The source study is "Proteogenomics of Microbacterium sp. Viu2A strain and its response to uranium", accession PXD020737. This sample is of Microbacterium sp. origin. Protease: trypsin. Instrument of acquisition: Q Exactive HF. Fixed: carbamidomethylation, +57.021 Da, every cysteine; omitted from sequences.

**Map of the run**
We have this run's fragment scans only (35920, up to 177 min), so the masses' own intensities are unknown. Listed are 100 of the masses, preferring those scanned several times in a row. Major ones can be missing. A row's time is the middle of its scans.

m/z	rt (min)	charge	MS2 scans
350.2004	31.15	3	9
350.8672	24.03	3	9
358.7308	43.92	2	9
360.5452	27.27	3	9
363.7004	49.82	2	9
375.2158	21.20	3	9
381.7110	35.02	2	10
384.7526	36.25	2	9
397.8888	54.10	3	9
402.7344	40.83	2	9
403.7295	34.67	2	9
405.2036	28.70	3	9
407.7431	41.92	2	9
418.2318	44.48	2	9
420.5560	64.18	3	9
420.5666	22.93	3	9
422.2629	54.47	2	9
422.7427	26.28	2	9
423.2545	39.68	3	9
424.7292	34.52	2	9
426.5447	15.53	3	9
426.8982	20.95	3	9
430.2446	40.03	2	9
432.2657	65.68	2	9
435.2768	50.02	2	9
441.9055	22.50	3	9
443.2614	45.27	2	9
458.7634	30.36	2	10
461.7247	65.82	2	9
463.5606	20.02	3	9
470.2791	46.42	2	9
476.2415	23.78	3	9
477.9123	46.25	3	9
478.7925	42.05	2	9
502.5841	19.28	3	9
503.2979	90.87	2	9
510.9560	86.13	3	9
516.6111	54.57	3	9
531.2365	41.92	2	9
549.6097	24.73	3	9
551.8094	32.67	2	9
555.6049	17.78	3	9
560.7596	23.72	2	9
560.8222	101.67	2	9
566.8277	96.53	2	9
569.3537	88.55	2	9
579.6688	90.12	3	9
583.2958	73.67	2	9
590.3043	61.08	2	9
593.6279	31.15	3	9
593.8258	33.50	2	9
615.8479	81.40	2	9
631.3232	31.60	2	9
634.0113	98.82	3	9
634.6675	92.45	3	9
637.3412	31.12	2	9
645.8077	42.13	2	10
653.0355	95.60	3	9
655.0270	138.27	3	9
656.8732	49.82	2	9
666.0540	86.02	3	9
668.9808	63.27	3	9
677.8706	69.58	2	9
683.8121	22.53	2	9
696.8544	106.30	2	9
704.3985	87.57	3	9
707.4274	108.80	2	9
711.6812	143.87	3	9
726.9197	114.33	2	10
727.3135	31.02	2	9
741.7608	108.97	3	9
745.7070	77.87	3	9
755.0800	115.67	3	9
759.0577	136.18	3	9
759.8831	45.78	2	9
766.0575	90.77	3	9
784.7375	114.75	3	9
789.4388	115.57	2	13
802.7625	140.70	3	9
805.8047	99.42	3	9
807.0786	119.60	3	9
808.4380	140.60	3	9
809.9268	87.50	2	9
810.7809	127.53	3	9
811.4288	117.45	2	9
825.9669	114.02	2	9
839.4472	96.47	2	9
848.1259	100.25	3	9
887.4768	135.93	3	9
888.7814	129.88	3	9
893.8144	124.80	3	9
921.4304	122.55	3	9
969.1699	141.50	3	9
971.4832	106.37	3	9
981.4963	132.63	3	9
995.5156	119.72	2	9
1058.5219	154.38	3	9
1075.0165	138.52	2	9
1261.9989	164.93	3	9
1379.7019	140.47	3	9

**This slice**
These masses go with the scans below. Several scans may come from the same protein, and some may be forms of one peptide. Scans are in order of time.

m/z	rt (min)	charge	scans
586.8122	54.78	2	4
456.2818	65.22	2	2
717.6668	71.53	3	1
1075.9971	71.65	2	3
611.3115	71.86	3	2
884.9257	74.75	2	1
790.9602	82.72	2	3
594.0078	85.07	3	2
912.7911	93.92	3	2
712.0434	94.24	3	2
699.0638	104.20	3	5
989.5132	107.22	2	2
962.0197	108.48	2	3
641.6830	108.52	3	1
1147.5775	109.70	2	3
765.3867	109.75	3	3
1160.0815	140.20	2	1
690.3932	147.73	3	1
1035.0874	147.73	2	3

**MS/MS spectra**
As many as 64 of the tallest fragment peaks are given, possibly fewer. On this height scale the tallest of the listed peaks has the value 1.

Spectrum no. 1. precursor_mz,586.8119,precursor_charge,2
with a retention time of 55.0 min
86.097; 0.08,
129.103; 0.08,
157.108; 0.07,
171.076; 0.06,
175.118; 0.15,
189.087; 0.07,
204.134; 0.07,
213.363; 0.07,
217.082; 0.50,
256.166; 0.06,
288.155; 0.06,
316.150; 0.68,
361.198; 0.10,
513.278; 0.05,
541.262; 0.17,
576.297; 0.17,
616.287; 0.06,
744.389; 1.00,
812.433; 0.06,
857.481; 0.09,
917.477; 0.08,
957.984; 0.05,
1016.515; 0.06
Annotation:
- 204.134: y2
- 576.297: y6
- 744.389: y8
- 217.082: b2
- 316.150: b3
- 129.103: y1-H2O
- 189.087: a2
- 288.155: a3
- 541.262: int(PAGSLD)
- 86.097: imm(L/I)
Interpretation: TDVLPAGSLDGK [probable, 90%]
Source protein: SDR family NAD(P)-dependent oxidoreductase (F6W70_08195, A0AAD4A0A2, Microbacterium maritypicum)

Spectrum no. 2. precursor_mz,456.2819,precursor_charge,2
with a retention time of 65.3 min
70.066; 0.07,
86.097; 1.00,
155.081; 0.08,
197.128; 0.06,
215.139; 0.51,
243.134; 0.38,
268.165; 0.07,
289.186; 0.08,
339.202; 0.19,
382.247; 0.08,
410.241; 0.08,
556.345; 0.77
Annotation:
- 289.186: y3
- 556.345: y6
- 243.134: b2
- 215.139: a2
- 155.081: int(PG)
- 268.165: int(IPG)
- 339.202: int(PGLA)
- 410.241: int(PGLAA)
- 70.066: imm(P)
- 86.097: imm(L/I)
Interpretation: ELIPGLAAK [probable, 90%]
Source protein: SDR family NAD(P)-dependent oxidoreductase (F6W70_08195, A0AAD4A0A2, Microbacterium maritypicum)

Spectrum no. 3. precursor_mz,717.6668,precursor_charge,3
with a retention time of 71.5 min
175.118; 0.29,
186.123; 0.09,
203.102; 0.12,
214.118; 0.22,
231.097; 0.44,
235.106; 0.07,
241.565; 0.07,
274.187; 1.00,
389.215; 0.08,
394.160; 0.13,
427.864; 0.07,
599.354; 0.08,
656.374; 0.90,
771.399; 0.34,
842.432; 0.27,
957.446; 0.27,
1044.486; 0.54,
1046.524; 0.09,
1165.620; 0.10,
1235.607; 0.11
Annotation:
- 175.118: y1
- 274.187: y2
- 389.215: y3
- 599.354: y5
- 656.374: y6
- 771.399: y7
- 842.432: y8
- 957.446: y9
- 1044.486: y10
- 231.097: b2
- 394.160: b3
- 203.102: a2
- 186.123: int(VN-CO)
- 214.118: int(VN)
- 235.106: int(YA)
Interpretation: TEYAASDGVNVSDADGPIDVR [secure, 99%]
Source protein: DNA modification methylase (PWF71_12845, A0AAJ5SH53, Microbacterium maritypicum)

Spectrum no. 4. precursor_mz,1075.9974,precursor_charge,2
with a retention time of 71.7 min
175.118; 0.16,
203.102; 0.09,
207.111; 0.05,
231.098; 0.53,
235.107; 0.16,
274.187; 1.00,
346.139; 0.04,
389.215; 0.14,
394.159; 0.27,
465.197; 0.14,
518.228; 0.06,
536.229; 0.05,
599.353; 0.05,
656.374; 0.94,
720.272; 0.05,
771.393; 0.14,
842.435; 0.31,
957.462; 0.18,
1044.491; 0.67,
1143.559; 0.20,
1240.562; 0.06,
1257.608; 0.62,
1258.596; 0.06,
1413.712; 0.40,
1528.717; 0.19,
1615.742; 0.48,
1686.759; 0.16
The same neutral mass as scan 3, in a different charge state and at about the same time. Shared peaks include scan 3's y2, y3, y5, y6, y7, y8, y9 and y10.
Annotation:
- 175.118: y1
- 274.187: y2
- 389.215: y3
- 599.353: y5
- 656.374: y6
- 771.393: y7
- 842.435: y8
- 957.462: y9
- 1044.491: y10
- 1143.559: y11
- 1257.608: y12
- 1413.712: y14
- 1528.717: y15
- 1615.742: y16
- 1686.759: y17
- 231.098: b2
- 394.159: b3
- 465.197: b4
- 536.229: b5
- 1240.562: y12-NH3
- 518.228: b5-H2O
- 720.272: b7-H2O
- 203.102: a2
- 207.111: int(YA-CO)
- 235.107: int(YA)
Interpretation: TEYAASDGVNVSDADGPIDVR [secure, 99%]
Source protein: DNA modification methylase (PWF71_12845, A0AAJ5SH53, Microbacterium maritypicum)

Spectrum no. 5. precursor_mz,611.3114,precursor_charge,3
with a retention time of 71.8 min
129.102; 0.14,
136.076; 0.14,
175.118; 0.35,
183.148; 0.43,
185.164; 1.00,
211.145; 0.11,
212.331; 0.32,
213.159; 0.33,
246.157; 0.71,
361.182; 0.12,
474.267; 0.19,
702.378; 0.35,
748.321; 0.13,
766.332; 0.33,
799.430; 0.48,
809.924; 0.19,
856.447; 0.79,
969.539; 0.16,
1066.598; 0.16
Annotation:
- 175.118: y1
- 246.157: y2
- 361.182: y3
- 474.267: y4
- 702.378: y6
- 799.430: y7
- 856.447: y8
- 969.539: y9
- 1066.598: y10
- 766.332: b8
- 748.321: b8-H2O
- 183.148: int(PL-CO)
- 211.145: int(PL)
- 136.076: imm(Y)
Interpretation: SKGGDGYTPLGPDLIDAR [secure, 98%]
Source protein: Fumarylacetoacetate hydrolase family protein (PWF71_04960, A0AAJ5VD74, Microbacterium maritypicum)

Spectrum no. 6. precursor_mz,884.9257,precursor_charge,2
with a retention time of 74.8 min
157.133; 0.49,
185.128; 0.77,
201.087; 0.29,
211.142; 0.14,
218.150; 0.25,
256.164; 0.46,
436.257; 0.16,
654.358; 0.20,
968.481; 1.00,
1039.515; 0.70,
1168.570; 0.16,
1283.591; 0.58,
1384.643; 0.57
Annotation:
- 218.150: y2
- 436.257: y4
- 654.358: y6
- 968.481: y9
- 1039.515: y10
- 1168.570: y11
- 1283.591: y12
- 1384.643: y13
- 185.128: b2
- 256.164: b3
- 157.133: a2
- 201.087: int(AE)
Interpretation: IAAETDEAGEQAFAFAK [secure, 99%]
Source protein: Amino acid ABC transporter substrate-binding protein (F6W70_03280, A0AAD3ZYY4, Microbacterium maritypicum)

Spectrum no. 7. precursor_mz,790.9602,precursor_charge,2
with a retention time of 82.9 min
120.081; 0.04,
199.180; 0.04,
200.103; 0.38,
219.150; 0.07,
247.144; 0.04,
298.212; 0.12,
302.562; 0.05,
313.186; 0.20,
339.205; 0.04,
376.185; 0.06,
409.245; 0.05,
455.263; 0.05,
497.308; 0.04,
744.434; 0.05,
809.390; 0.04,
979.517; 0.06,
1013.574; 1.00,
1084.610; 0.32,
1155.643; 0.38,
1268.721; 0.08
Annotation:
- 744.434: y7
- 1013.574: y10
- 1084.610: y11
- 1155.643: y12
- 1268.721: y13
- 200.103: b2
- 313.186: b3
- 497.308: b5
- 409.245: b4-NH3
- 298.212: int(LLA)
Interpretation: AQLLAAPTAGLSAQLR [probable, 90%]
Source protein: Fumarylacetoacetate hydrolase family protein (PWF71_04960, A0AAJ5VD74, Microbacterium maritypicum)

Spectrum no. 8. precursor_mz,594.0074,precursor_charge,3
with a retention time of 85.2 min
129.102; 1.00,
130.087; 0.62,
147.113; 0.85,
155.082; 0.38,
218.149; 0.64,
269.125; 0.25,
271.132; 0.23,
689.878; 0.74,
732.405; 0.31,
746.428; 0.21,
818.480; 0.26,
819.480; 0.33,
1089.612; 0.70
Annotation:
- 147.113: y1
- 218.149: y2
- 689.878: b13^2
- 746.428: b14^2
- 129.102: y1-H2O
- 130.087: y1-NH3
- 155.082: int(PG)
Interpretation: RAGEDALRELIPGLAAK [probable, 90%]
Source protein: SDR family NAD(P)-dependent oxidoreductase (F6W70_08195, A0AAD4A0A2, Microbacterium maritypicum)

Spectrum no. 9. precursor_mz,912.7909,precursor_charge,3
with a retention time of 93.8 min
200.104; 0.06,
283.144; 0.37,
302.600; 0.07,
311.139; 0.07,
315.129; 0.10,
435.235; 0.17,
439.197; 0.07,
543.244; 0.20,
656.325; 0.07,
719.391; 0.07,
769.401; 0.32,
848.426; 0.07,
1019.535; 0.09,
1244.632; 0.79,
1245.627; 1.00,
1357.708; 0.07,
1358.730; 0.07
Annotation:
- 435.235: y3
- 848.426: y7
- 1244.632: y11
- 1357.708: y12
- 311.139: b2
- 439.197: b3
- 283.144: a2
- 200.104: int(QA)
- 315.129: int(QAD)
- 543.244: int(PSDDK)
- 656.325: int(PSDDKL)
- 1245.627: y11 iso1
Interpretation: YFQADVPSDDKLIPEGIEGQVPYR [probable, 90%]
Source protein: IMP dehydrogenase (guaB, A0ACD4B9H0, Microbacterium maritypicum)

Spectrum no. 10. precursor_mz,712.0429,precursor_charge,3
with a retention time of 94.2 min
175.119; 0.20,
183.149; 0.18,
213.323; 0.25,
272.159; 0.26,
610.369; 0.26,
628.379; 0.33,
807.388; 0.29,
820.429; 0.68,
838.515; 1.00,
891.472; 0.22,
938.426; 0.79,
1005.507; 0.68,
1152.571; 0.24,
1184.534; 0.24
Annotation:
- 175.119: y1
- 807.388: y7
- 938.426: y8
- 628.379: b6
- 838.515: b8
- 610.369: b6-H2O
- 272.159: int(VAT)
Interpretation: RISVATPLLSSAMDTVTESR [probable, 90%]
Source protein: IMP dehydrogenase (guaB, A0ACD4B9H0, Microbacterium maritypicum)

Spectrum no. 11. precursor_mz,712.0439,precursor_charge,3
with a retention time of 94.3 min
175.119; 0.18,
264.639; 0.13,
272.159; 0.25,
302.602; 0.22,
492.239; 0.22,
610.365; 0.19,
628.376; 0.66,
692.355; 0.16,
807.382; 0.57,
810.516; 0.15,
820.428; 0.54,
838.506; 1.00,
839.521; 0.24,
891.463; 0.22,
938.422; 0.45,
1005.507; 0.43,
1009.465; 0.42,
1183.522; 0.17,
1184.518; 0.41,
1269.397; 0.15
The same precursor as scan 10 and at about the same time. Shared peaks include that scan's b6, b8, y1, y7 and y8.
Annotation:
- 175.119: y1
- 492.239: y4
- 692.355: y6
- 807.382: y7
- 938.422: y8
- 1009.465: y9
- 1183.522: y11
- 628.376: b6
- 838.506: b8
- 610.365: b6-H2O
- 810.516: a8
- 272.159: int(VAT)
Interpretation: RISVATPLLSSAMDTVTESR [probable, 90%]
Source protein: IMP dehydrogenase (guaB, A0ACD4B9H0, Microbacterium maritypicum)

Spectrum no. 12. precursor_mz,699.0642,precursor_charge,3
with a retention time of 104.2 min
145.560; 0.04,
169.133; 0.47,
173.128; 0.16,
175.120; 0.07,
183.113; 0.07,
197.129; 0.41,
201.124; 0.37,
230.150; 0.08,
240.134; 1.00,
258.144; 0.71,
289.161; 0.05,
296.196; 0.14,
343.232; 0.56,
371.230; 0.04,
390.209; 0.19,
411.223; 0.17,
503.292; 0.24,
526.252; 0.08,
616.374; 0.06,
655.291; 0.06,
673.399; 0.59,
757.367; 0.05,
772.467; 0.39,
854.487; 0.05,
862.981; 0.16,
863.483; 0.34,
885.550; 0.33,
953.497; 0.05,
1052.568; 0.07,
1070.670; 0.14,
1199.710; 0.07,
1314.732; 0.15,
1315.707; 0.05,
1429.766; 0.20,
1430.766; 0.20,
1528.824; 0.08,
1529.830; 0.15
Annotation:
- 175.120: y1
- 289.161: y2
- 390.209: y3
- 503.292: y4
- 616.374: y5
- 673.399: y6
- 772.467: y7
- 885.550: y8
- 1070.670: y10
- 1199.710: y11
- 1314.732: y12
- 1429.766: y13
- 1528.824: y14
- 862.981: y16^2
- 201.124: b2
- 258.144: b3
- 371.230: b4
- 183.113: b2-H2O
- 240.134: b3-H2O
- 173.128: a2
- 230.150: a3
- 343.232: a4
- 169.133: int(PV-CO)
- 197.129: int(PV)
- 296.196: int(PVV)
- 411.223: int(PVVD)
- 526.252: int(PVVDD)
- 655.291: int(PVVDDE)
- 1430.766: y13 iso1
Interpretation: ISGLPVVDDEGKLVGIITNR [secure, 99%]
Source protein: IMP dehydrogenase (guaB, A0ACD4B9H0, Microbacterium maritypicum)

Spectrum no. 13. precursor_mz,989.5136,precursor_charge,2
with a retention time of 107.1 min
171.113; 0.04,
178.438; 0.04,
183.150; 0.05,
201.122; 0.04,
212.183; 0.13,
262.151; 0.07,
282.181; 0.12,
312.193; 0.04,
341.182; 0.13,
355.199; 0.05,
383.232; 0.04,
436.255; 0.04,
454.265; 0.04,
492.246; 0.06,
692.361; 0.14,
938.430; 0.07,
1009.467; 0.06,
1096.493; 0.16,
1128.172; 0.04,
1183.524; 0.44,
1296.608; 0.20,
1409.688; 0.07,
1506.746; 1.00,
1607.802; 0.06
Against scan 11, the neutral mass is about 156.10 Da lighter. The peaks in common include scan 11's y4, y6, y8, y9 and y11.
Annotation:
- 262.151: y2
- 492.246: y4
- 692.361: y6
- 938.430: y8
- 1009.467: y9
- 1096.493: y10
- 1183.524: y11
- 1296.608: y12
- 1409.688: y13
- 1506.746: y14
- 1607.802: y15
- 201.122: b2
- 282.181: b3-H2O
- 454.265: b5-H2O
- 171.113: int(VA)
- 312.193: int(TPL)
- 383.232: int(ATPL)
Interpretation: ISVATPLLSSAMDTVTESR [secure, 99%]
Source protein: IMP dehydrogenase (guaB, A0ACD4B9H0, Microbacterium maritypicum)

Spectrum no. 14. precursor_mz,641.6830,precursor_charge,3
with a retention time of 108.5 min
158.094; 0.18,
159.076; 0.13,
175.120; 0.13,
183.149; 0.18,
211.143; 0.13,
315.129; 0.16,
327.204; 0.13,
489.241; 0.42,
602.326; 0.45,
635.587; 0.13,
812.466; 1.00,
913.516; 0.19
Annotation:
- 175.120: y1
- 489.241: y5
- 602.326: y6
- 812.466: y8
- 913.516: y9
- 315.129: b3
- 158.094: y1-NH3
- 159.076: a2
- 183.149: int(PL-CO)
- 211.143: int(PL)
- 327.204: int(LNV)
Interpretation: DAQLNVLNAATPLLGEGAR [probable, 90%]
Source protein: SDR family NAD(P)-dependent oxidoreductase (F6W70_08195, A0AAD4A0A2, Microbacterium maritypicum)

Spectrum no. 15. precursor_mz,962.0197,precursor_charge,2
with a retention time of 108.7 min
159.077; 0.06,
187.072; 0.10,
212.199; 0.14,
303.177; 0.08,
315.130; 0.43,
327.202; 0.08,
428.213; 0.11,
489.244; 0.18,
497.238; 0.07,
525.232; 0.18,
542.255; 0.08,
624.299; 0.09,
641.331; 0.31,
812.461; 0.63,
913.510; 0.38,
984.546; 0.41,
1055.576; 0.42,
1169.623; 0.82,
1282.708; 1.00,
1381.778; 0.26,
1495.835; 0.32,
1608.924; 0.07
The same neutral mass as scan 14, in a different charge state and at about the same time. Recurring here: that scan's b3, y5, y8 and y9.
Annotation:
- 303.177: y3
- 489.244: y5
- 812.461: y8
- 913.510: y9
- 984.546: y10
- 1055.576: y11
- 1169.623: y12
- 1282.708: y13
- 1381.778: y14
- 1495.835: y15
- 1608.924: y16
- 187.072: b2
- 315.130: b3
- 428.213: b4
- 542.255: b5
- 641.331: b6
- 525.232: b5-NH3
- 624.299: b6-NH3
- 159.077: a2
- 327.202: int(LNV)
Interpretation: DAQLNVLNAATPLLGEGAR [secure, 99%]
Source protein: SDR family NAD(P)-dependent oxidoreductase (F6W70_08195, A0AAD4A0A2, Microbacterium maritypicum)

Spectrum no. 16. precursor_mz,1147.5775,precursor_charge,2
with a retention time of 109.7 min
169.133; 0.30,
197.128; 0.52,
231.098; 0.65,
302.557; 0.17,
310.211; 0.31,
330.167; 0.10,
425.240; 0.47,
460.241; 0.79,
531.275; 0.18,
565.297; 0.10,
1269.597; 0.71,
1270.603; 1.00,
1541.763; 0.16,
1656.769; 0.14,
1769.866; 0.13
Annotation:
- 460.241: y4
- 531.275: y5
- 1269.597: y11
- 231.098: b2
- 330.167: b3
- 169.133: int(VP-CO)
- 197.128: int(VP)
- 310.211: int(PVL)
- 425.240: int(EVPV)
- 1270.603: y11 iso1
Interpretation: TEVPVLDGTLPYYSDLAPSEK [probable, 90%]
Source protein: DNA modification methylase (PWF71_12845, A0AAJ5SH53, Microbacterium maritypicum)

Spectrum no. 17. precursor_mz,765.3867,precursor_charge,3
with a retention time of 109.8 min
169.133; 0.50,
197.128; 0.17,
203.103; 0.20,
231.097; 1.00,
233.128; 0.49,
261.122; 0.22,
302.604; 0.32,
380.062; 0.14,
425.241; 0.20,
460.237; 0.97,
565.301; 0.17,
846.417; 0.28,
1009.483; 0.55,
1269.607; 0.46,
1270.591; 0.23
Same neutral mass as scan 16, in a different charge state and at about the same time. The peaks in common include scan 16's b2, y4 and y11.
Annotation:
- 460.237: y4
- 846.417: y8
- 1009.483: y9
- 1269.607: y11
- 231.097: b2
- 203.103: a2
- 169.133: int(VP-CO)
- 197.128: int(VP)
- 233.128: int(PY-CO)
- 261.122: int(PY)
- 425.241: int(EVPV)
Interpretation: TEVPVLDGTLPYYSDLAPSEK [probable, 90%]
Source protein: DNA modification methylase (PWF71_12845, A0AAJ5SH53, Microbacterium maritypicum)

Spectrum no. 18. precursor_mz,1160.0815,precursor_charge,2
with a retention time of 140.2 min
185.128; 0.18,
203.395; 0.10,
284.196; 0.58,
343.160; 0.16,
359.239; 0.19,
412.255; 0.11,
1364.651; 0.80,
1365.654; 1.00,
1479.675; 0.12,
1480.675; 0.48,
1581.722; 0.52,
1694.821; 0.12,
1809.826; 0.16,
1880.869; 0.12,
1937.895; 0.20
Annotation:
- 359.239: y3
- 1364.651: y12
- 1479.675: y13
- 185.128: b2
- 284.196: b3
- 343.160: int(VGAD)
- 1365.654: y12 iso1
Interpretation: ALVVGADLTDPESVAEMFDAIR [uncertain, 60%] or anything else [uncertain, 40%]
Source protein: SDR family NAD(P)-dependent oxidoreductase (F6W70_08195, A0AAD4A0A2, Microbacterium maritypicum), if the peptide is right

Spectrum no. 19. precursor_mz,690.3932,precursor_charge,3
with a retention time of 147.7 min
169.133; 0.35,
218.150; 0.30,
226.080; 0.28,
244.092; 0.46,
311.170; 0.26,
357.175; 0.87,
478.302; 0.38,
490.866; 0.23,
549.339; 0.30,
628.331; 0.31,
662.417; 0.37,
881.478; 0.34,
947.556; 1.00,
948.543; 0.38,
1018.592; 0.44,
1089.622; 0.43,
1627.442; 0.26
Annotation:
- 218.150: y2
- 478.302: y4
- 549.339: y5
- 662.417: y6
- 947.556: y9
- 1018.592: y10
- 1089.622: y11
- 244.092: b2
- 357.175: b3
- 628.331: b6
- 881.478: b9
- 226.080: b2-H2O
Interpretation: ENLVTAPVGVAAGEVIALFAK [secure, 99%]
Source protein: IMP dehydrogenase (guaB, A0ACD4B9H0, Microbacterium maritypicum)

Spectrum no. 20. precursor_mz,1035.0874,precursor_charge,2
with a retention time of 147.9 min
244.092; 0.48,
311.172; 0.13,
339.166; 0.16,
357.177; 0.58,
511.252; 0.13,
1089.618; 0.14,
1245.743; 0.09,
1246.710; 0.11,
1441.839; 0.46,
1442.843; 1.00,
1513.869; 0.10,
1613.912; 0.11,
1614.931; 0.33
Same neutral mass as scan 19, in a different charge state and at about the same time. The peaks in common include that scan's b2, b3 and y11.
Annotation:
- 1089.618: y11
- 1245.743: y13
- 1441.839: y15
- 1613.912: y17
- 244.092: b2
- 357.177: b3
- 339.166: b3-H2O
Interpretation: ENLVTAPVGVAAGEVIALFAK [probable, 90%]
Source protein: IMP dehydrogenase (guaB, A0ACD4B9H0, Microbacterium maritypicum)

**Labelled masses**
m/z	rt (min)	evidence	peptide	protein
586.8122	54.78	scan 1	TDVLPAGSLDGK	SDR family NAD(P)-dependent oxidoreductase (A0AAD4A0A2)
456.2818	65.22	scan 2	ELIPGLAAK	SDR family NAD(P)-dependent oxidoreductase (A0AAD4A0A2)
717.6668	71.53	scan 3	TEYAASDGVNVSDADGPIDVR	DNA modification methylase (A0AAJ5SH53)
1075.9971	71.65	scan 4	TEYAASDGVNVSDADGPIDVR	DNA modification methylase (A0AAJ5SH53)
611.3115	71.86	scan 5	SKGGDGYTPLGPDLIDAR	Fumarylacetoacetate hydrolase family protein (A0AAJ5VD74)
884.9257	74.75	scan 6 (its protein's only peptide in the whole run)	IAAETDEAGEQAFAFAK	Amino acid ABC transporter substrate-binding protein (A0AAD3ZYY4) (rests on one peptide)
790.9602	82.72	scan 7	AQLLAAPTAGLSAQLR	Fumarylacetoacetate hydrolase family protein (A0AAJ5VD74)
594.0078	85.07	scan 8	RAGEDALRELIPGLAAK	SDR family NAD(P)-dependent oxidoreductase (A0AAD4A0A2)
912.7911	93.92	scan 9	YFQADVPSDDKLIPEGIEGQVPYR	guaB
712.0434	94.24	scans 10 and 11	RISVATPLLSSAMDTVTESR	guaB
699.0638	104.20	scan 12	ISGLPVVDDEGKLVGIITNR	guaB
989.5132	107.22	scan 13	ISVATPLLSSAMDTVTESR	guaB
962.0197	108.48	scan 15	DAQLNVLNAATPLLGEGAR	SDR family NAD(P)-dependent oxidoreductase (A0AAD4A0A2)
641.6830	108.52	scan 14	DAQLNVLNAATPLLGEGAR	SDR family NAD(P)-dependent oxidoreductase (A0AAD4A0A2)
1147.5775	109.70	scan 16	TEVPVLDGTLPYYSDLAPSEK	DNA modification methylase (A0AAJ5SH53)
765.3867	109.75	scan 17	TEVPVLDGTLPYYSDLAPSEK	DNA modification methylase (A0AAJ5SH53)
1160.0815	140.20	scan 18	ALVVGADLTDPESVAEMFDAIR (uncertain)	SDR family NAD(P)-dependent oxidoreductase (A0AAD4A0A2), if the peptide is right
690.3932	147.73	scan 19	ENLVTAPVGVAAGEVIALFAK	guaB
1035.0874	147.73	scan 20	ENLVTAPVGVAAGEVIALFAK	guaB

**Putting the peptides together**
- Scans 1, 2, 8, 14 and 15: 4 peptides of SDR family NAD(P)-dependent oxidoreductase (F6W70_08195, A0AAD4A0A2, Microbacterium maritypicum). These scans cover residues 2-13, 117-135 and 164-180 of its 254 residues. Scan 18 may belong here too.
- Scans 3, 4, 16 and 17: 2 peptides of DNA modification methylase (PWF71_12845, A0AAJ5SH53, Microbacterium maritypicum). These scans cover residues 32-52 and 137-157 of its 179 residues.
- Scans 5 and 7: 2 peptides of Fumarylacetoacetate hydrolase family protein (PWF71_04960, A0AAJ5VD74, Microbacterium maritypicum). These scans cover residues 131-148 and 285-300 of its 511 residues.
- Scans 9, 10, 11, 12, 13, 19 and 20: 5 peptides of IMP dehydrogenase (guaB, A0ACD4B9H0, Microbacterium maritypicum). These scans cover residues 40-59, 121-140, 162-182 and 415-438 of its 500 residues.